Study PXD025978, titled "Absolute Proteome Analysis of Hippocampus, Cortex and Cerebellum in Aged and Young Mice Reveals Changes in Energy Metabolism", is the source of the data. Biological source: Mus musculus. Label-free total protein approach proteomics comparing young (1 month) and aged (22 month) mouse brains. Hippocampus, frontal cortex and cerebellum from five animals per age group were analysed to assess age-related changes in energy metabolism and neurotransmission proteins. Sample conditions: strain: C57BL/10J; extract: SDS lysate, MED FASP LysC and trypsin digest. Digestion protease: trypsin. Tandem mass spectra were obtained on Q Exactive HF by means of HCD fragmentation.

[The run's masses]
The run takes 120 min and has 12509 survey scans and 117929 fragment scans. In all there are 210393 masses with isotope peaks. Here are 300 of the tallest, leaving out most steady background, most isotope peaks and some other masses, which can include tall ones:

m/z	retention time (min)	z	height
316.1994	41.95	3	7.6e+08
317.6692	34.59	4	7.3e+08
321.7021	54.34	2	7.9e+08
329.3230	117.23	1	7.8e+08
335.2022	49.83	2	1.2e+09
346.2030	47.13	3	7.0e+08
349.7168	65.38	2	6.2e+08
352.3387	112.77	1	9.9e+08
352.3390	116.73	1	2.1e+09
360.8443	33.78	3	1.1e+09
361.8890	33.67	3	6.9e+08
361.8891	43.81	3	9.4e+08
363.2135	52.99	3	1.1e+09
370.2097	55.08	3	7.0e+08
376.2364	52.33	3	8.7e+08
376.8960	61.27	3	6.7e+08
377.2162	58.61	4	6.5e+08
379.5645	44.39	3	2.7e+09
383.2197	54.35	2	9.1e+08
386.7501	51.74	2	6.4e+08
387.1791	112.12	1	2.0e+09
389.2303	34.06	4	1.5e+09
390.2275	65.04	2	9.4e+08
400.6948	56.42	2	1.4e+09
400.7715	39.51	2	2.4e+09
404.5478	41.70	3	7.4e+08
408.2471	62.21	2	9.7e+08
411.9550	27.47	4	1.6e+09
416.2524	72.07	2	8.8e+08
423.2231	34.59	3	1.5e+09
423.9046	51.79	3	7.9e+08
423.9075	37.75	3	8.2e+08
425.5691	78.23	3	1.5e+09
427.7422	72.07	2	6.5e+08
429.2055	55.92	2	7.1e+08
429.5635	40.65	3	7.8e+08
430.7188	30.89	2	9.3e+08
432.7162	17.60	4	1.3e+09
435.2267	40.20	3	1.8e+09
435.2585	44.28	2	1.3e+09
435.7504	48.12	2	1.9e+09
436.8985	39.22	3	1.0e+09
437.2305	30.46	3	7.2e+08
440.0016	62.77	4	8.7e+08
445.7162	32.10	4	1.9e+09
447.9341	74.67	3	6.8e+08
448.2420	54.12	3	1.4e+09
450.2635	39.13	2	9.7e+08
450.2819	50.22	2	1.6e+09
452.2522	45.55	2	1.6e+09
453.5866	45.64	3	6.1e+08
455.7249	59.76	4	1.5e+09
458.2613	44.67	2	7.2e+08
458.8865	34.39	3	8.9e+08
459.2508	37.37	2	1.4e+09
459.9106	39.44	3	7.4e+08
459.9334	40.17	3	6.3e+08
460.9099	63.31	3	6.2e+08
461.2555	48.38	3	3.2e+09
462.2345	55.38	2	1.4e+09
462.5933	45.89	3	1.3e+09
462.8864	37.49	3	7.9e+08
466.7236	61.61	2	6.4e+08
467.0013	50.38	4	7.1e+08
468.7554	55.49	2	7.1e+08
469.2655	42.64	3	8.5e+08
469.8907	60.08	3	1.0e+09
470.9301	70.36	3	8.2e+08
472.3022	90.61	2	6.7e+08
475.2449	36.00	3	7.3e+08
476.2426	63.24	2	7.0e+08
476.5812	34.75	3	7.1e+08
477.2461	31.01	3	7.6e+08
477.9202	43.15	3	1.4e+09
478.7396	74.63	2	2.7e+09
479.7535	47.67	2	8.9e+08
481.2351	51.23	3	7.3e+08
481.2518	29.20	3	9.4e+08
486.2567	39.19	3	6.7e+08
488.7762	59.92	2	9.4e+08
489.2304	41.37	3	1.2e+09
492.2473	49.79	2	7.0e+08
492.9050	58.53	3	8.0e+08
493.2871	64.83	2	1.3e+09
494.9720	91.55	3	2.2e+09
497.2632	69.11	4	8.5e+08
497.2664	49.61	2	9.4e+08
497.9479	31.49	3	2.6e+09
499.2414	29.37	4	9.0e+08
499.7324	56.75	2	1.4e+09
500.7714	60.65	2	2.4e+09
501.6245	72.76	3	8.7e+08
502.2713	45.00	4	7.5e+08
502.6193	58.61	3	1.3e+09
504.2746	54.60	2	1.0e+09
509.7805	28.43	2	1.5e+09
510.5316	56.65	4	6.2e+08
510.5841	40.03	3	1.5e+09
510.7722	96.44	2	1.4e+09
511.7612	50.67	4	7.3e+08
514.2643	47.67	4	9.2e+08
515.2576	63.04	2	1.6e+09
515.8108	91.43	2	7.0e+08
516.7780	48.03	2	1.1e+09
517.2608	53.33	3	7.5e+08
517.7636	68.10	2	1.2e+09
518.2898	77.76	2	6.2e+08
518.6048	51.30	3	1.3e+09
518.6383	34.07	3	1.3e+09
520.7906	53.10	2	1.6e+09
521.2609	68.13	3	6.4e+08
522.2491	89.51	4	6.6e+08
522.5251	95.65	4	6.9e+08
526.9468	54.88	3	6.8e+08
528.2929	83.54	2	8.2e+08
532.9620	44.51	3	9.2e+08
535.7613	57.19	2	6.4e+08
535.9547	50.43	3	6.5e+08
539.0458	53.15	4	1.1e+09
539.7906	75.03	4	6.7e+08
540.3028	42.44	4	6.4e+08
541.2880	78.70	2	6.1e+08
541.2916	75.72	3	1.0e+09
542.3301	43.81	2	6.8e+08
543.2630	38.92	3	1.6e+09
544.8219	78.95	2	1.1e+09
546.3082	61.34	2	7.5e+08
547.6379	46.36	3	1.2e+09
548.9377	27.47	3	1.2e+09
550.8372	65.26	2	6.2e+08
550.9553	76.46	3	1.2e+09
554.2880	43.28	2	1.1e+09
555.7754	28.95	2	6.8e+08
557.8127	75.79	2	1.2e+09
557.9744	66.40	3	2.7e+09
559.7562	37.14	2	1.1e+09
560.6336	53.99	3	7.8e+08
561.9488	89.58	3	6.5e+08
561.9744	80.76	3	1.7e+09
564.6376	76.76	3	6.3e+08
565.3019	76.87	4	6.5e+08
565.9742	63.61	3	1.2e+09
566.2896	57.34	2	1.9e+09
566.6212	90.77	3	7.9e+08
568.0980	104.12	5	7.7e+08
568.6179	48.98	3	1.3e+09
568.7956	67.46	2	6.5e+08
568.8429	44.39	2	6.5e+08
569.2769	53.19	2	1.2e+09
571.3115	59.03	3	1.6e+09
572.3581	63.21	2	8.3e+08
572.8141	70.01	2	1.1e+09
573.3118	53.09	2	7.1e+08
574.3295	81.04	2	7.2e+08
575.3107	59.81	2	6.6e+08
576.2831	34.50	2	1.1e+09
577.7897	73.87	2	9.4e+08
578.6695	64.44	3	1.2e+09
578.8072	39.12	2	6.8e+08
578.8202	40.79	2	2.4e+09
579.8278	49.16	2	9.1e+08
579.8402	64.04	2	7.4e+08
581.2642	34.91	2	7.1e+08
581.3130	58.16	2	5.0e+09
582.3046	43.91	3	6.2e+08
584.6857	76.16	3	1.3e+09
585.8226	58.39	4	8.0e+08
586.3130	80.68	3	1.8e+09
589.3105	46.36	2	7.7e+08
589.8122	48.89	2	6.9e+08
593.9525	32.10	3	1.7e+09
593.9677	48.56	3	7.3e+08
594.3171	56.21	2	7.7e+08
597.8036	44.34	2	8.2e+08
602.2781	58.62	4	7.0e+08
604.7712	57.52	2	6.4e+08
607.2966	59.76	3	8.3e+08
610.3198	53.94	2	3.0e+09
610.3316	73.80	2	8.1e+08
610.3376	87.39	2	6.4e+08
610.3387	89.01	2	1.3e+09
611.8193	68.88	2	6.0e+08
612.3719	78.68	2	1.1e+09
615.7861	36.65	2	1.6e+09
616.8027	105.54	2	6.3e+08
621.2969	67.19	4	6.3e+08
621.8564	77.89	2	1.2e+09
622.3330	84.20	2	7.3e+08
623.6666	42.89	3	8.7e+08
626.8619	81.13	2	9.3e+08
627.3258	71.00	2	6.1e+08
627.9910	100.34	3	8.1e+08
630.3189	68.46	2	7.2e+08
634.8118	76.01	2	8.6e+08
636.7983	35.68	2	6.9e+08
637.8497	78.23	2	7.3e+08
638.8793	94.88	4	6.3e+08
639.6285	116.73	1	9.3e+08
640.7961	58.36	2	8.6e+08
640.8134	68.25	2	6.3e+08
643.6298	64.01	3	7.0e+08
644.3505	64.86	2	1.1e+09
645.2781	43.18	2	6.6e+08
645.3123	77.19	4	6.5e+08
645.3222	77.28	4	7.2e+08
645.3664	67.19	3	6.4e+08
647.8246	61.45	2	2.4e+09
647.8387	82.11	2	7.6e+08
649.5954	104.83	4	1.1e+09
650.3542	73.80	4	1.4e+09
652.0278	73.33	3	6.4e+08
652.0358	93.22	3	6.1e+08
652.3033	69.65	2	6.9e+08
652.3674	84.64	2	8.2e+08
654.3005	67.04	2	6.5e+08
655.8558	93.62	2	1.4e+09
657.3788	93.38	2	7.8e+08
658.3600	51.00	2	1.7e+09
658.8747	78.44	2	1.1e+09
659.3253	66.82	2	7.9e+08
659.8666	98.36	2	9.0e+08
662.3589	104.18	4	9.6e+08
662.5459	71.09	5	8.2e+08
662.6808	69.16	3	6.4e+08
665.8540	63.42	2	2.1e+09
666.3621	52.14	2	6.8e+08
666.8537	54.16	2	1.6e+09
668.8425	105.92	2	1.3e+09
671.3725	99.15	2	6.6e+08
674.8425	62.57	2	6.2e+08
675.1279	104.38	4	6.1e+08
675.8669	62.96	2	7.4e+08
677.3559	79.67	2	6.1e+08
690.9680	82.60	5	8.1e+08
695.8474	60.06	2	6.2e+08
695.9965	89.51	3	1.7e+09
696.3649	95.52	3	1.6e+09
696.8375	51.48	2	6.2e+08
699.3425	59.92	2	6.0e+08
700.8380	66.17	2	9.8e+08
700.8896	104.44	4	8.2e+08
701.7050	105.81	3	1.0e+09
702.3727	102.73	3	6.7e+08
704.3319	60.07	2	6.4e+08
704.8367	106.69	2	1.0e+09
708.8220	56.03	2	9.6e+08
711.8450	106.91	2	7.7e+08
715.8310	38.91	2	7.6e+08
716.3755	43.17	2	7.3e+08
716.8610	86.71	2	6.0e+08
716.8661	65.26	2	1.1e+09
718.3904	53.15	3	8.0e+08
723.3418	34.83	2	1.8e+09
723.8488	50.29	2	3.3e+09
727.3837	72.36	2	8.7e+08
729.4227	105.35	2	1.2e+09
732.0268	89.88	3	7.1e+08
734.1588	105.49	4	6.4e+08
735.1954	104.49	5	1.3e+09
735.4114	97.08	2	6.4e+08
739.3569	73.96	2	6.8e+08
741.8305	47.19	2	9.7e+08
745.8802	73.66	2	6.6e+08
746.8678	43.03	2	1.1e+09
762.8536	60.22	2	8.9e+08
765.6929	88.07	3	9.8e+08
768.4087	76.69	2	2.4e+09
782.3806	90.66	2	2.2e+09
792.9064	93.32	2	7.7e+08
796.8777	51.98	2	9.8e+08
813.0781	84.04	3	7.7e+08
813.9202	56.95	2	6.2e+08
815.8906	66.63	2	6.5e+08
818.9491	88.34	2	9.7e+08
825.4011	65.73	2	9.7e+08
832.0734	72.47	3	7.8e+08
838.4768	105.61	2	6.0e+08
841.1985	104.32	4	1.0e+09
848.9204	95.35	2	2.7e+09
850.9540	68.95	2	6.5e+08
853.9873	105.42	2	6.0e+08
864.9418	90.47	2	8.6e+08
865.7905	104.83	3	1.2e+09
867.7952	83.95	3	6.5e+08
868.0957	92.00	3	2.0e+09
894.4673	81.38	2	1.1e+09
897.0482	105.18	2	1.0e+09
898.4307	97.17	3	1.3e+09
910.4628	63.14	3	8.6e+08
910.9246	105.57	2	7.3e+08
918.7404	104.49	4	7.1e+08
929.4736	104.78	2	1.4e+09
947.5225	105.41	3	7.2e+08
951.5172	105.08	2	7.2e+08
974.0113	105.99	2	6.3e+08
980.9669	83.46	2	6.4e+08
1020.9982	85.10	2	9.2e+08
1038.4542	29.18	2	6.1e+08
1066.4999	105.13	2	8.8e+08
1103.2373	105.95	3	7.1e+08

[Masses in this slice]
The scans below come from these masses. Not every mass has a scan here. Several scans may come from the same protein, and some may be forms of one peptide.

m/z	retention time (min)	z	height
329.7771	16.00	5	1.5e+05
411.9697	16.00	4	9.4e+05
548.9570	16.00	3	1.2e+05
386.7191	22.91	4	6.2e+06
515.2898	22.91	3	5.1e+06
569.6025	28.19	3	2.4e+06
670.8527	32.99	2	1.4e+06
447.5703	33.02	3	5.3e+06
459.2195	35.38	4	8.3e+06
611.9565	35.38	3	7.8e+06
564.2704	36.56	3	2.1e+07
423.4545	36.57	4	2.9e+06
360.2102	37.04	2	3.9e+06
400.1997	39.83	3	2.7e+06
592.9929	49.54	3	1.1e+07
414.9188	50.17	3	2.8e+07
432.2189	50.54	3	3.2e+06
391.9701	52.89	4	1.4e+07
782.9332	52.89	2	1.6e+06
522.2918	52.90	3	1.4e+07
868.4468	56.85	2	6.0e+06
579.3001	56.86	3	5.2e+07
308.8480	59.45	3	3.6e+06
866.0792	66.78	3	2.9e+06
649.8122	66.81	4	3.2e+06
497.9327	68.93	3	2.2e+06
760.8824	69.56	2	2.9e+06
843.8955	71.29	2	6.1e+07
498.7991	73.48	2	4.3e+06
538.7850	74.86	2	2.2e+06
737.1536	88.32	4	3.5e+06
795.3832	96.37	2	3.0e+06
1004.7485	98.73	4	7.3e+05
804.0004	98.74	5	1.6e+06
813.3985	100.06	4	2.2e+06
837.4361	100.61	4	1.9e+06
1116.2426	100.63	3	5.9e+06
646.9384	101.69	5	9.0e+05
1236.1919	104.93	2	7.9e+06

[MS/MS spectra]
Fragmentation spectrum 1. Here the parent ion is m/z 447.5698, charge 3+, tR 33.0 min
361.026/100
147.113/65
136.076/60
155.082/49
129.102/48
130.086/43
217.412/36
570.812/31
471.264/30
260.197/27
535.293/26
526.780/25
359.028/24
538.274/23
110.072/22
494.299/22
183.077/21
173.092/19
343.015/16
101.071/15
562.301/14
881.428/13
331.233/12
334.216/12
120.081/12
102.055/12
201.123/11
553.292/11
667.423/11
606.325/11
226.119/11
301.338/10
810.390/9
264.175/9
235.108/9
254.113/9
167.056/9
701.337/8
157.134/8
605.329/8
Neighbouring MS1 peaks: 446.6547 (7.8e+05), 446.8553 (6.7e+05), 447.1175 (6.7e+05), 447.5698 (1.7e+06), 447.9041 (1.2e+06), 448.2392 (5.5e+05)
Plausible peptides:
1. EAAQRYQYALK (99%)
Source protein: Protein TANC2 (Tanc2, A2A690)
Annotated peaks:
147.113	y1
260.197	y2
331.233	y3
494.299	y4
471.264	y7^2+
535.293	y8^2+
570.812	y9^2+
606.325	y10^2+
129.102	y1-H2O
130.086	y1-NH3
605.329	y5-NH3
526.780	y8-NH3^2+
562.301	y9-NH3^2+
183.077	b2-H2O
254.113	b3-H2O
538.274	b5-H2O
701.337	b6-H2O
102.055	a1
173.092	a2
235.108	YA internal
101.071	imm(Q)
136.076	imm(Y)

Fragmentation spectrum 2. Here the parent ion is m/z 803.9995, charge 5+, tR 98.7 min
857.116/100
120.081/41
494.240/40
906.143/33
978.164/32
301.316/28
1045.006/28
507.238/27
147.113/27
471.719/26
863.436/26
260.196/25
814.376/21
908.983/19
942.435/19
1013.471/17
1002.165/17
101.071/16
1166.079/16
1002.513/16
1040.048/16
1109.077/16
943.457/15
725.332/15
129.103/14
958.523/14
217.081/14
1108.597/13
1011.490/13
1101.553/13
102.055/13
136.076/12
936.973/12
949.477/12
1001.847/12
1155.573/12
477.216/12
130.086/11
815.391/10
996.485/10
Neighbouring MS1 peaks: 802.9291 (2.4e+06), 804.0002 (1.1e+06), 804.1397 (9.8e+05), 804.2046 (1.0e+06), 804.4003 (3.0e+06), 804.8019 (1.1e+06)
Plausible peptides:
1. ETFHDIAQAASEFPGAQHYVGGNAALIGQRFAANTDLK (90%)
Source protein: ADP-dependent glucokinase (Adpgk, Q8VDL4)
Annotated peaks:
147.113	y1
260.196	y2
908.983	y18^2+
958.523	y19^2+
1040.048	y20^2+
1108.597	y21^2+
857.116	y25^3+
906.143	y26^3+
978.164	y28^3+
1001.847	y29^3+
814.376	b7
942.435	b8
471.719	b8^2+
1013.471	b9
507.238	b9^2+
129.103	y1-H2O
130.086	y1-NH3
725.332	b6-H2O
102.055	a1
217.081	SE internal
101.071	imm(Q)
120.081	imm(F)
136.076	imm(Y)

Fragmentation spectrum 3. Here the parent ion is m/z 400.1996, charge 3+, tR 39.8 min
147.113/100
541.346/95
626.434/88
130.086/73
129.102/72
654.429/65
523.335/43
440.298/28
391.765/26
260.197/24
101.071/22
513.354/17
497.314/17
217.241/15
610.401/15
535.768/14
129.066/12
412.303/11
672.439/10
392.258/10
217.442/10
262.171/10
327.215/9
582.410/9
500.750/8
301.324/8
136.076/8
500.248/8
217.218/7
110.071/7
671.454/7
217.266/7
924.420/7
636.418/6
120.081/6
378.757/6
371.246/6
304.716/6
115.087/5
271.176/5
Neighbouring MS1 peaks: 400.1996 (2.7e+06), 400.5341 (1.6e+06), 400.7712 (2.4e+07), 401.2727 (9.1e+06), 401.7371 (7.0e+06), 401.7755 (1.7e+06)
Plausible peptides:
1. GAAAERFFSDK (90%)
Source protein: ADP-dependent glucokinase (Adpgk, Q8VDL4)
Annotated peaks:
147.113	y1
500.248	y8^2+
535.768	y9^2+
129.066	b2
129.102	y1-H2O
130.086	y1-NH3
101.071	a2
120.081	imm(F)
500.750	y8^2+ isotope

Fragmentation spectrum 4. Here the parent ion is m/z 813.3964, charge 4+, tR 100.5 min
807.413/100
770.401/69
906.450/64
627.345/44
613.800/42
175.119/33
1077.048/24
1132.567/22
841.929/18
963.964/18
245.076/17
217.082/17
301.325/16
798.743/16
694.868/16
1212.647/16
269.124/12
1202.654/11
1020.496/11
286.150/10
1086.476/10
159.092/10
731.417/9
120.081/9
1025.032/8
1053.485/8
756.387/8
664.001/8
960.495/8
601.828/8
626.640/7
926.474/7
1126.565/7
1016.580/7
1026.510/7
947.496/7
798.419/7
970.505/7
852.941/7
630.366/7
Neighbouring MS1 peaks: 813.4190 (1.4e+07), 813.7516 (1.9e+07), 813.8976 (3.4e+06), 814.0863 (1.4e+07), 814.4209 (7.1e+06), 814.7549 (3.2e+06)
Plausible peptides:
1. DEEEVERAQINSFDSLWGETALTAAAGRGK (90%)
Source protein: Protein TANC2 (Tanc2, A2A690)
Annotated peaks:
630.366	y7
731.417	y8
1016.580	y11
1202.654	y13
601.828	y13^2+
694.868	y14^2+
1026.510	y20^2+
245.076	b2
1086.476	b9
1053.485	b18^2+
960.495	y19-H2O^2+
217.082	a2
120.081	imm(F)
159.092	imm(W)

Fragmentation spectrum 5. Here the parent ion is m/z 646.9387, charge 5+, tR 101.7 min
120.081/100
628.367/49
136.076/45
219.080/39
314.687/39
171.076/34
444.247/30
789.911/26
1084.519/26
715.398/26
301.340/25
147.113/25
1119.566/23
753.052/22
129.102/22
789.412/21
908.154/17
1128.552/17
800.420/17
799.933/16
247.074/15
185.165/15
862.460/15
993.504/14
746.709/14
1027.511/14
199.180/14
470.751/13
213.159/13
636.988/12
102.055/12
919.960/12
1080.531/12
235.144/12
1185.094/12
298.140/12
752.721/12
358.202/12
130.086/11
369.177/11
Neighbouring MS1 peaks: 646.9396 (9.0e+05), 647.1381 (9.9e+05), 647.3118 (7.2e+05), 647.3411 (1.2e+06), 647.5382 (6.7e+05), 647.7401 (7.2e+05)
Plausible peptides:
1. DMYVNTIGHREAERALQLGTLFSPAEALK (90%)
Source protein: Enoyl-CoA delta isomerase 1, mitochondrial (Eci1, P42125)
Annotated peaks:
147.113	y1
628.367	y6
314.687	y6^2+
715.398	y7
358.202	y7^2+
862.460	y8
908.154	y25^3+
247.074	b2
1128.552	b20^2+
752.721	b20^3+
1185.094	b21^2+
129.102	y1-H2O
130.086	y1-NH3
919.960	b16-H2O^2+
1119.566	b20-H2O^2+
219.080	a2
298.140	PAE internal
369.177	PAEA internal
102.055	imm(E)
120.081	imm(F)
136.076	imm(Y)
753.052	b20^3+ isotope

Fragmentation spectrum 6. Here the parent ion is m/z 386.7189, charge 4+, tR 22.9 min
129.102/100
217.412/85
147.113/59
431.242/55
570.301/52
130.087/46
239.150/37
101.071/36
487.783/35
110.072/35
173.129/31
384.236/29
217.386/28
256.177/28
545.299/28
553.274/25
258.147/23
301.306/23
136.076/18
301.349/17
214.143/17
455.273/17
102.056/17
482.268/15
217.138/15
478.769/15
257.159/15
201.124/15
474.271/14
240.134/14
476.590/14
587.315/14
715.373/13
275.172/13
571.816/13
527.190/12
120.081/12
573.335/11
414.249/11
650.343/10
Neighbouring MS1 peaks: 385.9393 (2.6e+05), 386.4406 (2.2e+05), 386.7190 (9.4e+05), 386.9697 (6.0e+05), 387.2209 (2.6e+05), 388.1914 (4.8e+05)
Plausible peptides:
1. VRQADITRETVQK (99%)
Source protein: Late secretory pathway protein AVL9 homolog (Avl9, Q80U56)
Annotated peaks:
147.113	y1
275.172	y2
431.242	y7^2+
487.783	y8^2+
545.299	y9^2+
482.268	y12^3+
256.177	b2
384.236	b3
455.273	b4
570.301	b5
129.102	y1-H2O
130.087	y1-NH3
258.147	y2-NH3
571.816	y10-H2O^2+
239.150	b2-NH3
553.274	b5-NH3
173.129	TV-CO internal
201.124	TV internal
101.071	imm(Q)
102.056	imm(E)

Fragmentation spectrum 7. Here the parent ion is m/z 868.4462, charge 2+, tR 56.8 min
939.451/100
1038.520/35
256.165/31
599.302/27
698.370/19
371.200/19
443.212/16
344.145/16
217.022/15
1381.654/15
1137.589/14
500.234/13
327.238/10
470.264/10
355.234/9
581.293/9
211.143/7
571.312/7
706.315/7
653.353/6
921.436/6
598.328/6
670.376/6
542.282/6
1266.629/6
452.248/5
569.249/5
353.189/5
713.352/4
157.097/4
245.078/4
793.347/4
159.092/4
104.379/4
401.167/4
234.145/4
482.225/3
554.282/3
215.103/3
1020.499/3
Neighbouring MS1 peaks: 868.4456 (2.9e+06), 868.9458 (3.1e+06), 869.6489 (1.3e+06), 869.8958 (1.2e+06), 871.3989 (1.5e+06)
Plausible peptides:
1. VGVVDEVVPEDQVHSK (99%)
Source protein: Enoyl-CoA delta isomerase 1, mitochondrial (Eci1, P42125)
Annotated peaks:
234.145	y2
371.200	y3
598.328	y5
713.352	y6
939.451	y8
1038.520	y9
1137.589	y10
1381.654	y12
157.097	b2
256.165	b3
355.234	b4
470.264	b5
599.302	b6
698.370	b7
1266.629	b12
353.189	y3-H2O
921.436	y8-H2O
1020.499	y9-H2O
452.248	b5-H2O
581.293	b6-H2O
327.238	a4
571.312	a6
670.376	a7
215.103	VD internal
245.078	DE internal
344.145	VDE internal
443.212	VVDE internal
706.315	PEDQVH internal

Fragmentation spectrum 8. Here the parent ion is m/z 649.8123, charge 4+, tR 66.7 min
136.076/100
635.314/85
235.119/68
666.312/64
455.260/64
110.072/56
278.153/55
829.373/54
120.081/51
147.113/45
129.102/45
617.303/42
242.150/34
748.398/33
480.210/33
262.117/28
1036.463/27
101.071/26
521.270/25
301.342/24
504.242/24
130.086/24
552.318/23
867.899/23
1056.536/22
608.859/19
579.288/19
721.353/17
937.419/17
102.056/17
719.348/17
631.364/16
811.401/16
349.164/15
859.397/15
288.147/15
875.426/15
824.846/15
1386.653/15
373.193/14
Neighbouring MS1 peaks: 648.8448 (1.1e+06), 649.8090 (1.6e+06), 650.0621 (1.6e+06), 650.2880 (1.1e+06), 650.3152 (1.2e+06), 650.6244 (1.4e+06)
Plausible peptides:
1. HPALSEINPNHPFQGQYSVSDMK (99%)
Source protein: Late secretory pathway protein AVL9 homolog (Avl9, Q80U56)
Annotated peaks:
147.113	y1
278.153	y2
480.210	y4
666.312	y6
829.373	y7
867.899	y15^2+
235.119	b2
635.314	b6
748.398	b7
129.102	y1-H2O
130.086	y1-NH3
288.147	b3-H2O
617.303	b6-H2O
719.348	b13-NH3^2+
811.401	b15-H2O^2+
875.426	b16-H2O^2+
349.164	PNH internal
101.071	imm(Q)
102.056	imm(E)
110.072	imm(H)
120.081	imm(F)
136.076	imm(Y)

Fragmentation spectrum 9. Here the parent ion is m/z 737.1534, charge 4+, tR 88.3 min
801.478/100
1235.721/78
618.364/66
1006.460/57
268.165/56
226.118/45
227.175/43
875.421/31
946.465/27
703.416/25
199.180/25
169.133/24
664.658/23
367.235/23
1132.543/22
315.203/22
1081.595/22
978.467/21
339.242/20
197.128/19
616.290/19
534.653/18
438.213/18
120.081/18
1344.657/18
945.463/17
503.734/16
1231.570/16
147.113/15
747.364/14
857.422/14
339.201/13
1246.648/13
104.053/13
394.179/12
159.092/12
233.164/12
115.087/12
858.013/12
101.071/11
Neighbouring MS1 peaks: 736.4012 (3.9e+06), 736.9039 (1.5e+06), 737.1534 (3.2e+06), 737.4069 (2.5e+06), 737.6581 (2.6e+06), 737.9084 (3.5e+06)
Plausible peptides:
1. MAQRPYQMPQLPVAVPQQGLRLQPAK (90%)
Source protein: Protein TANC2 (Tanc2, A2A690)
Annotated peaks:
147.113	y1
315.203	y3
1235.721	y11
618.364	y11^2+
703.416	y13^2+
801.478	y15^2+
534.653	y15^3+
858.013	y16^2+
747.364	b6
875.421	b7
438.213	b7^2+
1006.460	b8
503.734	b8^2+
1231.570	b10
616.290	b10^2+
1344.657	b11
978.467	a8
169.133	PV-CO internal
197.128	PV internal
226.118	PQ internal
268.165	PVA internal
339.201	PQL internal
367.235	PVAV internal
101.071	imm(Q)
104.053	imm(M)

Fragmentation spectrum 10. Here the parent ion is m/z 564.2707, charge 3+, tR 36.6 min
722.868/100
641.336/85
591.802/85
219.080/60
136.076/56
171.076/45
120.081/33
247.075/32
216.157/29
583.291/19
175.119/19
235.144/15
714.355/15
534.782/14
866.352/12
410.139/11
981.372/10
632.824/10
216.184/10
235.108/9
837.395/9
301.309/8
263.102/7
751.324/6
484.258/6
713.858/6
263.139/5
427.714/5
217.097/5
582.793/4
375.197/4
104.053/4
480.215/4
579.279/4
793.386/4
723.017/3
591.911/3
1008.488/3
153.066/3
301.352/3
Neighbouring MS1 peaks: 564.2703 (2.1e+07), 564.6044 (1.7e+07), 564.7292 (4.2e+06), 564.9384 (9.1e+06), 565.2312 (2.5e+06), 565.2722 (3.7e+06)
Plausible peptides:
1. DMYVNTIGHREAER (99%)
Source protein: Enoyl-CoA delta isomerase 1, mitochondrial (Eci1, P42125)
Annotated peaks:
175.119	y1
375.197	y3
427.714	y7^2+
484.258	y8^2+
534.782	y9^2+
591.802	y10^2+
641.336	y11^2+
722.868	y12^2+
247.075	b2
410.139	b3
582.793	y10-H2O^2+
583.291	y10-NH3^2+
632.824	y11-NH3^2+
713.858	y12-H2O^2+
714.355	y12-NH3^2+
219.080	a2
235.144	YV-CO internal
263.139	YV internal
104.053	imm(M)
136.076	imm(Y)
Likely co-fragmented peptide: FDDGDVTECK (2+, m/z 564.73): b2 263.102, y4 480.215, y5 579.279, y7 751.324, y8 866.352

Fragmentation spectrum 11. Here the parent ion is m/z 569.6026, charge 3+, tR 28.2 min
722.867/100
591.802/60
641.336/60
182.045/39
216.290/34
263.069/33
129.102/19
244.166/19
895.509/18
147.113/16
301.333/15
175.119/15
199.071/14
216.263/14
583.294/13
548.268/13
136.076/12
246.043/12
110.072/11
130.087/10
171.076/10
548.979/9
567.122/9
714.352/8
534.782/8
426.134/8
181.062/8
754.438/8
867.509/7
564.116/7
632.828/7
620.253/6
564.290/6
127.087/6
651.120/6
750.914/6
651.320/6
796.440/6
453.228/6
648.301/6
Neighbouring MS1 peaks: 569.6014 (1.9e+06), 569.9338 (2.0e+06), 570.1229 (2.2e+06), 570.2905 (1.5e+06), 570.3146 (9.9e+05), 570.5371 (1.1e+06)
Compared with scan 10, the neutral mass is about 16.00 Da heavier. Recurring here: scan 10's y1, y9^2+, y10^2+, y11^2+ and y12^2+. Shifted by that mass: scan 10's b2 to 263.069, b3 to 426.134.
Plausible peptides:
1. DM(ox)YVNTIGHREAER (90%)
Source protein: Enoyl-CoA delta isomerase 1, mitochondrial (Eci1, P42125)
Annotated peaks:
175.119	y1
534.782	y9^2+
591.802	y10^2+
641.336	y11^2+
722.867	y12^2+
263.069	b2
426.134	b3
583.294	y10-NH3^2+
632.828	y11-NH3^2+
714.352	y12-NH3^2+
199.071	b2-CH4SO
548.268	p-CH4SO^3+
110.072	imm(H)
136.076	imm(Y)

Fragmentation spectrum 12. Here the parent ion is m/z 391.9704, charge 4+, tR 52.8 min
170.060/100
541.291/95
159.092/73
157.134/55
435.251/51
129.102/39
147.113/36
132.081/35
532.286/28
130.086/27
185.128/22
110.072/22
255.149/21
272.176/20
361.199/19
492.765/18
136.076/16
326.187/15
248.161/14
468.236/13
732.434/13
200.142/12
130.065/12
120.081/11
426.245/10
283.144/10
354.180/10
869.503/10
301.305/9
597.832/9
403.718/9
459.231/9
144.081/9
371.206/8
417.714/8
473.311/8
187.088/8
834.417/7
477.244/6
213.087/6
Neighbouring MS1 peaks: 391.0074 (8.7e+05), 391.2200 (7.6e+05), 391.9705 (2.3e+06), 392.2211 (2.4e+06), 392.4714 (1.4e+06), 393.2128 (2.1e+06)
Plausible peptides:
1. WLAIPDHSRQLTK (99%)
Source protein: Enoyl-CoA delta isomerase 1, mitochondrial (Eci1, P42125)
Annotated peaks:
147.113	y1
248.161	y2
732.434	y6
869.503	y7
435.251	y7^2+
492.765	y8^2+
541.291	y9^2+
361.199	y9^3+
597.832	y10^2+
371.206	b3
129.102	y1-H2O
130.086	y1-NH3
426.245	y7-H2O^2+
532.286	y9-H2O^2+
272.176	a2
157.134	LA-CO internal
185.128	LA internal
213.087	PD internal
110.072	imm(H)
159.092	imm(W)

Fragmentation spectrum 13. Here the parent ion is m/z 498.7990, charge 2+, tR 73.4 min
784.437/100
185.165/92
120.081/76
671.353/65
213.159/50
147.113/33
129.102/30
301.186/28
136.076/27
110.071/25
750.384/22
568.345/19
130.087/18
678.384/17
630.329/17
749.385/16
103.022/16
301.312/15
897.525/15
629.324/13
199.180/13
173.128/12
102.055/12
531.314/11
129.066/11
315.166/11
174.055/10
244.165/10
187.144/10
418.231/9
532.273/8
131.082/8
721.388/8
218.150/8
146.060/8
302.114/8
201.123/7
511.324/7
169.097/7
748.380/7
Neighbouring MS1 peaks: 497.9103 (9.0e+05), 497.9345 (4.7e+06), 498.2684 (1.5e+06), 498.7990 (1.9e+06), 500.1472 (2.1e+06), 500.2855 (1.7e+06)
Plausible peptides:
1. VLLCGPIGPK (99%)
Source protein: ADP-dependent glucokinase (Adpgk, Q8VDL4)
Annotated peaks:
147.113	y1
244.165	y2
301.186	y3
511.324	y5
568.345	y6
671.353	y7
784.437	y8
897.525	y9
213.159	b2
129.102	y1-H2O
130.087	y1-NH3
185.165	a2

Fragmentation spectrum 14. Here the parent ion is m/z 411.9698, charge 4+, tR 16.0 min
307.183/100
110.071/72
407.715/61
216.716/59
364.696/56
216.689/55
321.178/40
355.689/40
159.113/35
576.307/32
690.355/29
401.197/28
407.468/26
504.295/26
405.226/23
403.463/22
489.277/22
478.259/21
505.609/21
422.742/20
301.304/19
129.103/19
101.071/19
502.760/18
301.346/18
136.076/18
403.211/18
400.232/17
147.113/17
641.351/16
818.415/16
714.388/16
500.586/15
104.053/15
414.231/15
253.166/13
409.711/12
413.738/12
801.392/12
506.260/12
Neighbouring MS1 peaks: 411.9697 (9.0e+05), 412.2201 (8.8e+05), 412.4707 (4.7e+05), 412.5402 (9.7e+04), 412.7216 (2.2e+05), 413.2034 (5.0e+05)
Plausible peptides:
1. LRFSHSVQNSERGK (99%)
Source protein: Late secretory pathway protein AVL9 homolog (Avl9, Q80U56)
Annotated peaks:
147.113	y1
489.277	y4
576.307	y5
690.355	y6
818.415	y7
409.711	y7^2+
502.760	y9^2+
504.295	b4
641.351	b5
321.178	b5^2+
364.696	b6^2+
414.231	b7^2+
478.259	b8^2+
129.103	y1-H2O
801.392	y7-NH3
401.197	y7-NH3^2+
253.166	b2-NH3
400.232	b3-NH3
355.689	b6-H2O^2+
405.226	b7-H2O^2+
407.468	p-H2O^4+
407.715	p-NH3^4+
101.071	imm(Q)
110.071	imm(H)

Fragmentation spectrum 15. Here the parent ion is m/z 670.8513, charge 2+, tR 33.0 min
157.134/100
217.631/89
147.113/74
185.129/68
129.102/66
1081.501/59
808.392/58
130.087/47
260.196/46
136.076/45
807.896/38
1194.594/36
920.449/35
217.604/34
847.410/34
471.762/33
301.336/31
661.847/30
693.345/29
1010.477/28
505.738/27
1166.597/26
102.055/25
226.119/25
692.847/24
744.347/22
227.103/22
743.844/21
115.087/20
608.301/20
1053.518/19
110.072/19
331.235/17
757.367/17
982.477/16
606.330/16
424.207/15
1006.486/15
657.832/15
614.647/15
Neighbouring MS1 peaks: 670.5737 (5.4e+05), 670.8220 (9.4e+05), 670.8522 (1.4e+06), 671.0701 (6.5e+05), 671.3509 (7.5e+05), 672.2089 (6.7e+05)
The same neutral mass as scan 1, in a different charge state and at about the same time. The peaks in common include that scan's y1, y2, y3 and y10^2+.
Plausible peptides:
1. EAAQRYQYALK (98%)
Source protein: Protein TANC2 (Tanc2, A2A690)
Annotated peaks:
147.113	y1
260.196	y2
331.235	y3
606.330	y10^2+
847.410	b7
424.207	b7^2+
1010.477	b8
505.738	b8^2+
1081.501	b9
1194.594	b10
129.102	y1-H2O
130.087	y1-NH3
102.055	a1
982.477	a8
1053.518	a9
1166.597	a10
661.847	p-H2O^2+
136.076	imm(Y)

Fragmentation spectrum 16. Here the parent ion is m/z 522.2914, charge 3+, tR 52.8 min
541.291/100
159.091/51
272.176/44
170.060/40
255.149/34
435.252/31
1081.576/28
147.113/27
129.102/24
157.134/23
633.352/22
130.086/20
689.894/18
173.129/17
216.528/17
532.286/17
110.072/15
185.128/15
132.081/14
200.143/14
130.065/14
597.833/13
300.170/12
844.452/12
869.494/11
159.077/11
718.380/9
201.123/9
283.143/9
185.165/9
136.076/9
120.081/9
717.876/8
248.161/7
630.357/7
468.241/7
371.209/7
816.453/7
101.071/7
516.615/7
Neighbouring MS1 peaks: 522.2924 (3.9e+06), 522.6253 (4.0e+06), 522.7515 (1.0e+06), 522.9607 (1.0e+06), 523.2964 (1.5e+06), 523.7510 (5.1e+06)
Same neutral mass as scan 12, at another charge and at about the same time. Shared peaks include that scan's b3, y1, y2, y7, y7^2+, y9^2+ and y10^2+.
Plausible peptides:
1. WLAIPDHSRQLTK (99%)
Source protein: Enoyl-CoA delta isomerase 1, mitochondrial (Eci1, P42125)
Annotated peaks:
147.113	y1
248.161	y2
869.494	y7
435.252	y7^2+
1081.576	y9
541.291	y9^2+
597.833	y10^2+
633.352	y11^2+
689.894	y12^2+
300.170	b2
371.209	b3
129.102	y1-H2O
130.086	y1-NH3
532.286	y9-H2O^2+
272.176	a2
516.615	p-NH3^3+
157.134	LA-CO internal
185.128	LA internal
101.071	imm(Q)
110.072	imm(H)
159.091	imm(W)

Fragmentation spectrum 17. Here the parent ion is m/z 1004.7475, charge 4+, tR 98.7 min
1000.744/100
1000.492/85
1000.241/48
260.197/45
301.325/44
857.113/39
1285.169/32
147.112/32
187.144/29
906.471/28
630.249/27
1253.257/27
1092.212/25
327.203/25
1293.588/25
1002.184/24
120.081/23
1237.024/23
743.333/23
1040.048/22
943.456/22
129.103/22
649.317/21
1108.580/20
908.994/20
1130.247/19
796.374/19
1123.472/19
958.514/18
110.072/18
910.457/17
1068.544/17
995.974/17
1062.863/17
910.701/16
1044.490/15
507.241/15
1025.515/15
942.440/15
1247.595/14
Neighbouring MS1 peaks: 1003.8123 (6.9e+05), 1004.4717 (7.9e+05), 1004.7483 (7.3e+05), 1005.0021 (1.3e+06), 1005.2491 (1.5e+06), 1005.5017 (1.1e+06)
Same neutral mass as scan 2, at another charge and at about the same time. Recurring here: scan 2's b9^2+, y1, y2, y18^2+, y19^2+, y20^2+, y21^2+ and y25^3+.
Plausible peptides:
1. ETFHDIAQAASEFPGAQHYVGGNAALIGQRFAANTDLK (90%)
Source protein: ADP-dependent glucokinase (Adpgk, Q8VDL4)
Annotated peaks:
147.112	y1
260.197	y2
908.994	y18^2+
958.514	y19^2+
1040.048	y20^2+
1108.580	y21^2+
1285.169	y25^2+
857.113	y25^3+
1025.515	y30^3+
910.457	y35^4+
630.249	b5
743.333	b6
942.440	b8
507.241	b9^2+
129.103	y1-H2O
796.374	b7-H2O
1000.241	p-H2O^4+
1000.492	p-NH3^4+
110.072	imm(H)
120.081	imm(F)
910.701	y35^4+ isotope
1000.744	p-NH3^4+ isotope

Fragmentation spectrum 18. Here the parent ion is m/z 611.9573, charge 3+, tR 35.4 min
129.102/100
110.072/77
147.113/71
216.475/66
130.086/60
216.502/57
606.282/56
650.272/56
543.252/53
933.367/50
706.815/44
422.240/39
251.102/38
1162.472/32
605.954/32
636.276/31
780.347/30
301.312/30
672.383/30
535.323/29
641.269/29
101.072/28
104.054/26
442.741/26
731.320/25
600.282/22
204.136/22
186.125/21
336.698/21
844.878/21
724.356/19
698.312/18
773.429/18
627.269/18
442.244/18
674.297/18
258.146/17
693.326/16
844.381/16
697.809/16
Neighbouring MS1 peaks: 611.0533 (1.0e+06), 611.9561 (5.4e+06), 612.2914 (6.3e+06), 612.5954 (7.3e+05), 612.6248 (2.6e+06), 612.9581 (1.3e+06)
Plausible peptides:
1. EREQMGSDQTHLFQK (99%)
Source protein: Late secretory pathway protein AVL9 homolog (Avl9, Q80U56)
Annotated peaks:
147.113	y1
422.240	y3
535.323	y4
672.383	y5
336.698	y5^2+
773.429	y6
543.252	b4
674.297	b5
731.320	b6
933.367	b8
1162.472	b10
650.272	b11^2+
706.815	b12^2+
780.347	b13^2+
844.381	b14^2+
129.102	y1-H2O
130.086	y1-NH3
258.146	y2-NH3
442.244	y7-H2O^2+
641.269	b11-H2O^2+
697.809	b12-H2O^2+
605.954	p-H2O^3+
606.282	p-NH3^3+
101.072	imm(Q)
104.054	imm(M)
110.072	imm(H)
698.312	b12-H2O^2+ isotope
844.878	b14^2+ isotope

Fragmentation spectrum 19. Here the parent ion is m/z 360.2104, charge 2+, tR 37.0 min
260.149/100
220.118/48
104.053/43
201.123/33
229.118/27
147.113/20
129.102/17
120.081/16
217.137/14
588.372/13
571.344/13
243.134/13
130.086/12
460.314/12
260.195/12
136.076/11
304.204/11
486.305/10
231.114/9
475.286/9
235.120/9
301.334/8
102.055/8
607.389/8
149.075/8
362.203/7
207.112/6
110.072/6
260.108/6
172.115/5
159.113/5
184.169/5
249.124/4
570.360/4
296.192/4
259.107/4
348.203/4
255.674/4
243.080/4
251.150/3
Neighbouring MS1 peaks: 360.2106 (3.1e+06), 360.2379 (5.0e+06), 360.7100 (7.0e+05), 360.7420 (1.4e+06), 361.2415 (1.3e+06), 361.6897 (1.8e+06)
Plausible peptides:
1. MLLTGGK (85%)
Source protein: Protein TANC2 (Tanc2, A2A690)
Annotated peaks:
147.113	y1
362.203	y4
475.286	y5
588.372	y6
129.102	y1-H2O
130.086	y1-NH3
570.360	y6-H2O
571.344	y6-NH3
217.137	a2
104.053	imm(M)

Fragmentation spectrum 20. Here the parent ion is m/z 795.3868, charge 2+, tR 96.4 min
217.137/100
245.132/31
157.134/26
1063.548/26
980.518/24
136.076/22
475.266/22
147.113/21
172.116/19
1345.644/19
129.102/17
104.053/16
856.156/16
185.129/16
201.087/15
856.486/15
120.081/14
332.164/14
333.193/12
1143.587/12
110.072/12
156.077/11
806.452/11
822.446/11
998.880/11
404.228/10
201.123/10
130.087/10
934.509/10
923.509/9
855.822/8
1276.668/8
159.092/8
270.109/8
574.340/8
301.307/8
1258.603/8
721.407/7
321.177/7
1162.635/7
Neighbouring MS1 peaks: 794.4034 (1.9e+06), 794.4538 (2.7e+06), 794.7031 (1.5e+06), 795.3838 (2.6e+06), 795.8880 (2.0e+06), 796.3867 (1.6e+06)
Plausible peptides:
1. MLSDYGTTFVAAWK (99%)
Source protein: Late secretory pathway protein AVL9 homolog (Avl9, Q80U56)
Annotated peaks:
147.113	y1
333.193	y2
404.228	y3
475.266	y4
574.340	y5
721.407	y6
822.446	y7
923.509	y8
980.518	y9
1143.587	y10
1258.603	y11
1345.644	y12
245.132	b2
332.164	b3
129.102	y1-H2O
130.087	y1-NH3
217.137	a2
201.123	LS internal
104.053	imm(M)
120.081	imm(F)
136.076	imm(Y)
159.092	imm(W)
Likely co-fragmented peptide: EAINVEQAFQTIAR (2+, m/z 795.42): b2 201.087, y7 806.452, y8 934.509, y9 1063.548, y11 1276.668

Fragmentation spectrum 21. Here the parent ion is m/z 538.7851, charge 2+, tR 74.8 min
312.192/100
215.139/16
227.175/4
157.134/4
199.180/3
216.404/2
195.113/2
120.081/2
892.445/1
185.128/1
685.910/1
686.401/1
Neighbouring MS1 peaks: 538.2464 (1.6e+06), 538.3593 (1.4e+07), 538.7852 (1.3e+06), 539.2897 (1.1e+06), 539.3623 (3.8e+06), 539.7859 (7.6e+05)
Plausible peptides:
1. AIETALDCLK (60%)
Source protein: Transformation/transcription domain-associated protein (Trrap, A0A1D5RLL4), if the peptide is right
Annotated peaks:
892.445	y8
185.128	b2
157.134	a2

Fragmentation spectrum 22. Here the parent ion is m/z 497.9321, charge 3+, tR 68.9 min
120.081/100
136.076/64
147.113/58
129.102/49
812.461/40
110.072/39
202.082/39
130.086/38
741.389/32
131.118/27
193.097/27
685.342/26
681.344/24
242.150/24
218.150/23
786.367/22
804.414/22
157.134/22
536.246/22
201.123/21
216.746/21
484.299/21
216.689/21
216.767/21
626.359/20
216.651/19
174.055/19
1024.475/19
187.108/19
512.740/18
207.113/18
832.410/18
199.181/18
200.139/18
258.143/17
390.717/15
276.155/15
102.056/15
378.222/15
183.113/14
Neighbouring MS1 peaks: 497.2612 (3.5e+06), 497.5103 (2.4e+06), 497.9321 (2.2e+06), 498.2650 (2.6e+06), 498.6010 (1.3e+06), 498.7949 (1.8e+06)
Plausible peptides:
1. LQLITHAYFEEK (90%)
Source protein: Late secretory pathway protein AVL9 homolog (Avl9, Q80U56)
Annotated peaks:
147.113	y1
276.155	y2
786.367	y6
1024.475	y8
512.740	y8^2+
242.150	b2
129.102	y1-H2O
130.086	y1-NH3
258.143	y2-H2O
681.344	y11-NH3^2+
102.056	imm(E)
110.072	imm(H)
120.081	imm(F)
136.076	imm(Y)

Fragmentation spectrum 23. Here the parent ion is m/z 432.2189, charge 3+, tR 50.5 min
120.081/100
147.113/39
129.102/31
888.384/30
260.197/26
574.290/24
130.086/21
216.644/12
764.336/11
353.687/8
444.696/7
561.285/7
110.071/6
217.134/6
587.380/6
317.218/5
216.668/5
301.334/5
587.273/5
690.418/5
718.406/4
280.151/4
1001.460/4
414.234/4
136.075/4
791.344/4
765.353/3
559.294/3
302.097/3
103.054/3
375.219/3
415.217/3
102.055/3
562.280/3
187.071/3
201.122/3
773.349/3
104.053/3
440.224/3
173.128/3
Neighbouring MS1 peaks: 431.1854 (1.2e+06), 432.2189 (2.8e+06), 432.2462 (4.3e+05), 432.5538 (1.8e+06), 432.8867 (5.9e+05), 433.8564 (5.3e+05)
Plausible peptides:
1. FPREGFGEDLK (99%)
Source protein: Protein TANC2 (Tanc2, A2A690)
Annotated peaks:
147.113	y1
260.197	y2
375.219	y3
561.285	y5
574.290	y10^2+
201.122	b3^2+
129.102	y1-H2O
130.086	y1-NH3
217.134	a2
187.071	EG internal
302.097	GED internal
440.224	PREG internal
102.055	imm(E)
120.081	imm(F)

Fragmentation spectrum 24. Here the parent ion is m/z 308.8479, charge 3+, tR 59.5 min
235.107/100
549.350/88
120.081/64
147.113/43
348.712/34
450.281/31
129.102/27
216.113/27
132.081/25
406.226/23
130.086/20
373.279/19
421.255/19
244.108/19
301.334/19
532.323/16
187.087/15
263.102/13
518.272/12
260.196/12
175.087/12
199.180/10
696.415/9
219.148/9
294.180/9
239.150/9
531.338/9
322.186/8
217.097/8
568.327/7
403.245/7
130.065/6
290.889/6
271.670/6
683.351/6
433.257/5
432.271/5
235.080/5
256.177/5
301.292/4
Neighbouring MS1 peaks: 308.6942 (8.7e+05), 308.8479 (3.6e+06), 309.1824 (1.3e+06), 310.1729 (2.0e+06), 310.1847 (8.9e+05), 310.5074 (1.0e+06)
Plausible peptides:
1. IDFVRFK (99%)
Source protein: Protein unc-119 homolog A (Unc119, Q9Z2R6)
Annotated peaks:
147.113	y1
294.180	y2
450.281	y3
549.350	y4
696.415	y5
348.712	y5^2+
406.226	y6^2+
129.102	y1-H2O
130.086	y1-NH3
432.271	y3-H2O
433.257	y3-NH3
531.338	y4-H2O
532.323	y4-NH3
235.107	DF-CO internal
256.177	VR internal
263.102	DF internal
403.245	FVR internal
518.272	DFVR internal
120.081	imm(F)

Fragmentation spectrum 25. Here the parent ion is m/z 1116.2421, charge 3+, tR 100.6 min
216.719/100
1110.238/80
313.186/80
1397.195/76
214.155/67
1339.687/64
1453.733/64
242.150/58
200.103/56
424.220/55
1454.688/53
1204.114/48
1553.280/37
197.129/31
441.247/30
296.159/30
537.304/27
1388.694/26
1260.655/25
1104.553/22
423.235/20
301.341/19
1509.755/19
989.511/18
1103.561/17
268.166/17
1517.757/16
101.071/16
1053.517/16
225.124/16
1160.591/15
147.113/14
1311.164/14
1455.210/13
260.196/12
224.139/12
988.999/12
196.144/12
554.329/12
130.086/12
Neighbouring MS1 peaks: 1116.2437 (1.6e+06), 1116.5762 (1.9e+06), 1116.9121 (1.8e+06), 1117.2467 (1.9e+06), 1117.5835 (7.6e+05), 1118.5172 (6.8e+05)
Plausible peptides:
1. QLAQIDGTLSTIEFQREALENANTNTEVLK (99%)
Source protein: Charged multivesicular body protein 4b (Chmp4b, Q9D8B3)
Annotated peaks:
147.113	y1
260.196	y2
989.511	y9
1103.561	y10
988.999	y17^2+
1053.517	y18^2+
1160.591	y20^2+
1204.114	y21^2+
1260.655	y22^2+
1311.164	y23^2+
1339.687	y24^2+
1397.195	y25^2+
1453.733	y26^2+
1553.280	y28^2+
242.150	b2
313.186	b3
441.247	b4
554.329	b5
1517.757	b14
130.086	y1-NH3
1388.694	y25-NH3^2+
224.139	b2-H2O
225.124	b2-NH3
296.159	b3-NH3
423.235	b4-H2O
424.220	b4-NH3
537.304	b5-NH3
101.071	a1
214.155	a2
1110.238	p-H2O^3+
200.103	AQ internal

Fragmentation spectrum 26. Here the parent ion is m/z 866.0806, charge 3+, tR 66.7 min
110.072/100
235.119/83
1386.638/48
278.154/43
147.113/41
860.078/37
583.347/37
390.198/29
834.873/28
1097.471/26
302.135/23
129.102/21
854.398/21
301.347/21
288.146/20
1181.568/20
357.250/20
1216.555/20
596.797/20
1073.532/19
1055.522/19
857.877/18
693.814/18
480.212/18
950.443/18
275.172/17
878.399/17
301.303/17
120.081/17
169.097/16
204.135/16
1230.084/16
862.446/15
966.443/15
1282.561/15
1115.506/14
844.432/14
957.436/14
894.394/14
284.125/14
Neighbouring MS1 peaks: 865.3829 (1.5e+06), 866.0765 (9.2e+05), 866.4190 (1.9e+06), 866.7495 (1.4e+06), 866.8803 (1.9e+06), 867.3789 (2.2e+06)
Same neutral mass as scan 8, at another charge and at about the same time. The peaks in common include that scan's b2, y1, y2 and y4.
Plausible peptides:
1. HPALSEINPNHPFQGQYSVSDMK (90%)
Source protein: Late secretory pathway protein AVL9 homolog (Avl9, Q80U56)
Annotated peaks:
147.113	y1
278.154	y2
480.212	y4
957.436	y8
1386.638	y12
1181.568	y21^2+
1230.084	y22^2+
235.119	b2
862.446	b8
1073.532	b10
129.102	y1-H2O
288.146	b3-H2O
844.432	b8-H2O
1055.522	b10-H2O
596.797	b11-H2O^2+
1216.555	b22-H2O^2+
860.078	p-H2O^3+
169.097	PA internal
110.072	imm(H)
120.081	imm(F)
Likely co-fragmented peptide: VSDFGQMASGM(ox)NVDAGK (2+, m/z 865.38): y2 204.135, y3 275.172, b3 302.135, y4 390.198, y9 894.394

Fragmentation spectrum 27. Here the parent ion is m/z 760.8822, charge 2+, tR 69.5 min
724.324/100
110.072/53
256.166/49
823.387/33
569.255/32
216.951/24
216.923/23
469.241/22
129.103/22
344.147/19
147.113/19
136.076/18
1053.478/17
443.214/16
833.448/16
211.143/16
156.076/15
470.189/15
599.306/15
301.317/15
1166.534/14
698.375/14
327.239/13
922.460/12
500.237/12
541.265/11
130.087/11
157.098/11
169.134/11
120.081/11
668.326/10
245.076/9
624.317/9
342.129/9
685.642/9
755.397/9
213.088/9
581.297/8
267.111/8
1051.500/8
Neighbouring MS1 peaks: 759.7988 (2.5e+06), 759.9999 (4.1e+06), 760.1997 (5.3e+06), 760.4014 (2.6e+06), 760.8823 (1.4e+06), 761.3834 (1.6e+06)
Compared with scan 7, the neutral mass is about 215.13 Da lighter. Recurring here: that scan's b2, b3, b6 and b7. Shifted by that mass: scan 7's y3 to 156.076 (y1 here), y8 to 724.324 (y6 here), y9 to 823.387 (y7 here), y10 to 922.460 (y8 here), y12 to 1166.534 (y10 here).
Plausible peptides:
1. VGVVDEVVPEDQVH (99%)
Source protein: Enoyl-CoA delta isomerase 1, mitochondrial (Eci1, P42125)
Annotated peaks:
156.076	y1
724.324	y6
823.387	y7
922.460	y8
1051.500	y9
1166.534	y10
157.098	b2
256.166	b3
599.306	b6
698.375	b7
581.297	b6-H2O
129.103	a2
245.076	DE internal
342.129	PED internal
344.147	VDE internal
443.214	VVDE internal
470.189	PEDQ internal
569.255	PEDQV internal
110.072	imm(H)

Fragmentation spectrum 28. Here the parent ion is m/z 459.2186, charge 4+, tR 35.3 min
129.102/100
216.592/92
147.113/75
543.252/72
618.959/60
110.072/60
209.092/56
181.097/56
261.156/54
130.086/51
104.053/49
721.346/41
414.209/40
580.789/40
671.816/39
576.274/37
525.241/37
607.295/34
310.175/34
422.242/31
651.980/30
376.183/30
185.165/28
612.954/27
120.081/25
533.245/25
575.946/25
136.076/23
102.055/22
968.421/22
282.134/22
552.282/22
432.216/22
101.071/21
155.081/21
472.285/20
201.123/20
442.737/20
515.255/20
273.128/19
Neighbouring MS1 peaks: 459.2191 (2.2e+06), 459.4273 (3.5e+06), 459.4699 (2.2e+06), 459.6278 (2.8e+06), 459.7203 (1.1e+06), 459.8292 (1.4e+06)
The same neutral mass as scan 18, at another charge and at about the same time. Recurring here: scan 18's b4, y1 and y3.
Plausible peptides:
1. EREQMGSDQTHLFQK (90%)
Source protein: Late secretory pathway protein AVL9 homolog (Avl9, Q80U56)
Annotated peaks:
147.113	y1
422.242	y3
552.282	y9^2+
580.789	y10^2+
543.252	b4
129.102	y1-H2O
130.086	y1-NH3
442.737	y7-NH3^2+
525.241	b4-H2O
102.055	a1
515.255	a4
414.209	REQ internal
101.071	imm(Q)
104.053	imm(M)
110.072	imm(H)
120.081	imm(F)

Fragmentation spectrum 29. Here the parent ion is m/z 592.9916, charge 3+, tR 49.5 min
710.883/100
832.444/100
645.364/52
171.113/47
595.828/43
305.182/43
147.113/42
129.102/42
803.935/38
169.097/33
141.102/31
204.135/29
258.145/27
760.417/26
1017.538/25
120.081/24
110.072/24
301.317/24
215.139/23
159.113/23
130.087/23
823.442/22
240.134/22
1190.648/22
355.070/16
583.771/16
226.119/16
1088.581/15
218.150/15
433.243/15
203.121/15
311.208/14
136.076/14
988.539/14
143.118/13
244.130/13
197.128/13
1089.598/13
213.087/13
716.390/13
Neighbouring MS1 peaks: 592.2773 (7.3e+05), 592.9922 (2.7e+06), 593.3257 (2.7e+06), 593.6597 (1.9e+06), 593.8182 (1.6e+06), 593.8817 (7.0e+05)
Plausible peptides:
1. IGSVMVTTSRNVVQTGK (99%)
Source protein: Late secretory pathway protein AVL9 homolog (Avl9, Q80U56)
Annotated peaks:
147.113	y1
204.135	y2
305.182	y3
433.243	y4
1089.598	y10
1190.648	y11
595.828	y11^2+
645.364	y12^2+
710.883	y13^2+
760.417	y14^2+
803.935	y15^2+
832.444	y16^2+
171.113	b2
258.145	b3
129.102	y1-H2O
130.087	y1-NH3
823.442	y16-H2O^2+
240.134	b3-H2O
143.118	a2
226.119	GSV-H2O internal
244.130	GSV internal

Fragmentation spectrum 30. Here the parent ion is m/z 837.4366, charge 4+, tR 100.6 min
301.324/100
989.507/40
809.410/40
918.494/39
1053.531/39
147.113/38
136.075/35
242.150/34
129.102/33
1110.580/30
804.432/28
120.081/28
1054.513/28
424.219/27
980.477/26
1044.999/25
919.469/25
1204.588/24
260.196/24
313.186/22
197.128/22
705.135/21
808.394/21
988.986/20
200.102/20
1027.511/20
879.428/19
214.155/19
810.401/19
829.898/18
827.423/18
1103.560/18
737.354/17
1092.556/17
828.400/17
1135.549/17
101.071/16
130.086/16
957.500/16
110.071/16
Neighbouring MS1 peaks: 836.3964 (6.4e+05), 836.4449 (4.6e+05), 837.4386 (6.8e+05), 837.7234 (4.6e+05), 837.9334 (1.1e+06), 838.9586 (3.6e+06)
Same neutral mass as scan 25, at another charge and at about the same time. Recurring here: that scan's b2, b3, y1, y2, y9, y10, y17^2+ and y18^2+.
Plausible peptides:
1. QLAQIDGTLSTIEFQREALENANTNTEVLK (90%)
Source protein: Charged multivesicular body protein 4b (Chmp4b, Q9D8B3)
Annotated peaks:
147.113	y1
260.196	y2
804.432	y7
918.494	y8
989.507	y9
1103.560	y10
988.986	y17^2+
1053.531	y18^2+
242.150	b2
313.186	b3
827.423	b8
129.102	y1-H2O
130.086	y1-NH3
980.477	y17-NH3^2+
1044.999	y18-NH3^2+
424.219	b4-NH3
809.410	b8-H2O
810.401	b8-NH3
1110.580	b11-H2O
957.500	b17-NH3^2+
101.071	a1
214.155	a2
200.102	AQ internal
120.081	imm(F)

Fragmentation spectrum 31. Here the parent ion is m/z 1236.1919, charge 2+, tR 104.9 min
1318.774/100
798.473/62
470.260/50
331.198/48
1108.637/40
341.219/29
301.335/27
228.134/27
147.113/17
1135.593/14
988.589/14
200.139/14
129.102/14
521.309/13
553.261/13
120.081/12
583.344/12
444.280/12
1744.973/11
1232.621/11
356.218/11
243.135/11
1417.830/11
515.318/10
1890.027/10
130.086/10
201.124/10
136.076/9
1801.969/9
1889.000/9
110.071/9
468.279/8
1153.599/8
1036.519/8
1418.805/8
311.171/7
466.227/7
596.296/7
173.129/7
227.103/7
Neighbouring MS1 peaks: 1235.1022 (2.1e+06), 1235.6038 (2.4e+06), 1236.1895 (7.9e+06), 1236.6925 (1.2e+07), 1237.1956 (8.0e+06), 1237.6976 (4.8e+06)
Plausible peptides:
1. NLLEISGPETVPLPNVPSVALPSK (99%)
Source protein: Charged multivesicular body protein 4b (Chmp4b, Q9D8B3)
Annotated peaks:
147.113	y1
331.198	y3
444.280	y4
515.318	y5
798.473	y8
1108.637	y11
1318.774	y13
1417.830	y14
1744.973	y17
228.134	b2
341.219	b3
470.260	b4
583.344	b5
1153.599	b11
129.102	y1-H2O
130.086	y1-NH3
1036.519	b10-H2O
1135.593	b11-H2O
200.139	a2
173.129	IS-CO internal
201.124	IS internal
227.103	PE internal
243.135	LE internal
311.171	PNV internal
356.218	LLE internal
468.279	PSVAL internal
521.309	PLPNV internal

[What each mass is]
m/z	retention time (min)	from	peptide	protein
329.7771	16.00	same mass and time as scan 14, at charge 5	LRFSHSVQNSERGK	Avl9
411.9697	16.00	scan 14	LRFSHSVQNSERGK	Avl9
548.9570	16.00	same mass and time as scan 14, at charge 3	LRFSHSVQNSERGK	Avl9
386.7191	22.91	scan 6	VRQADITRETVQK	Avl9
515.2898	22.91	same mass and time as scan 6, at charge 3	VRQADITRETVQK	Avl9
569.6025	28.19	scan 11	DM(ox)YVNTIGHREAER	Eci1
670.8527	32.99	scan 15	EAAQRYQYALK	Tanc2
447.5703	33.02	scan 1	EAAQRYQYALK	Tanc2
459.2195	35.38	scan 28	EREQMGSDQTHLFQK	Avl9
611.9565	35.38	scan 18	EREQMGSDQTHLFQK	Avl9
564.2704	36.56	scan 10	DMYVNTIGHREAER	Eci1
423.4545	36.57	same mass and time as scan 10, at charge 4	DMYVNTIGHREAER	Eci1
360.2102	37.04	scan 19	MLLTGGK	Tanc2
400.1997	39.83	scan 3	GAAAERFFSDK	Adpgk
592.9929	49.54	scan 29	IGSVMVTTSRNVVQTGK	Avl9
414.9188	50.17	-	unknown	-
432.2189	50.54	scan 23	FPREGFGEDLK	Tanc2
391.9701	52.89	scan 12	WLAIPDHSRQLTK	Eci1
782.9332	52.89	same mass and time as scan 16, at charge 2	WLAIPDHSRQLTK	Eci1
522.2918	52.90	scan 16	WLAIPDHSRQLTK	Eci1
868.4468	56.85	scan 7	VGVVDEVVPEDQVHSK	Eci1
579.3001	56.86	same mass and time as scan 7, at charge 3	VGVVDEVVPEDQVHSK	Eci1
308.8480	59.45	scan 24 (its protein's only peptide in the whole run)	IDFVRFK	Unc119 (rests on one peptide)
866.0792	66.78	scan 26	HPALSEINPNHPFQGQYSVSDMK	Avl9
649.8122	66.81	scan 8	HPALSEINPNHPFQGQYSVSDMK	Avl9
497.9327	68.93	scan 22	LQLITHAYFEEK	Avl9
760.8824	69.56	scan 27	VGVVDEVVPEDQVH	Eci1
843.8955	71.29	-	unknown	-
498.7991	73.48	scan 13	VLLCGPIGPK	Adpgk
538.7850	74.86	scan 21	AIETALDCLK (uncertain)	Trrap, if the peptide is right
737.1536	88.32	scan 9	MAQRPYQMPQLPVAVPQQGLRLQPAK	Tanc2
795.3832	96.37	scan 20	MLSDYGTTFVAAWK	Avl9
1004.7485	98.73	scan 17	ETFHDIAQAASEFPGAQHYVGGNAALIGQRFAANTDLK	Adpgk
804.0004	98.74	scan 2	ETFHDIAQAASEFPGAQHYVGGNAALIGQRFAANTDLK	Adpgk
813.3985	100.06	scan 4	DEEEVERAQINSFDSLWGETALTAAAGRGK	Tanc2
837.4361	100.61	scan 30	QLAQIDGTLSTIEFQREALENANTNTEVLK	Chmp4b
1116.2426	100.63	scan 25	QLAQIDGTLSTIEFQREALENANTNTEVLK	Chmp4b
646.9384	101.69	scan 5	DMYVNTIGHREAERALQLGTLFSPAEALK	Eci1
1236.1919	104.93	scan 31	NLLEISGPETVPLPNVPSVALPSK	Chmp4b

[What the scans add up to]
- Scans 1, 4, 9, 15, 19 and 23: 5 peptides of Protein TANC2 (Tanc2, A2A690). These scans cover residues 8-14, 1017-1046, 1262-1272, 1274-1284 and 1588-1613 of its 1994 residues.
- Scans 2, 3, 13 and 17: 3 peptides of ADP-dependent glucokinase (Adpgk, Q8VDL4). These scans cover residues 126-184 of its 496 residues.
- Scans 5, 7, 10, 11, 12, 16 and 27: 5 peptides of Enoyl-CoA delta isomerase 1, mitochondrial (Eci1, P42125). These scans cover residues 178-222 and 230-242 of its 289 residues.
- Scans 6, 8, 14, 18, 20, 22, 26, 28 and 29: 7 peptides of Late secretory pathway protein AVL9 homolog (Avl9, Q80U56). These scans cover residues 104-116, 134-145, 347-361, 529-542, 555-591 and 593-609 of its 649 residues.
- Scans 25, 30 and 31: 2 peptides of Charged multivesicular body protein 4b (Chmp4b, Q9D8B3). These scans cover residues 78-107 and 179-202 of its 224 residues.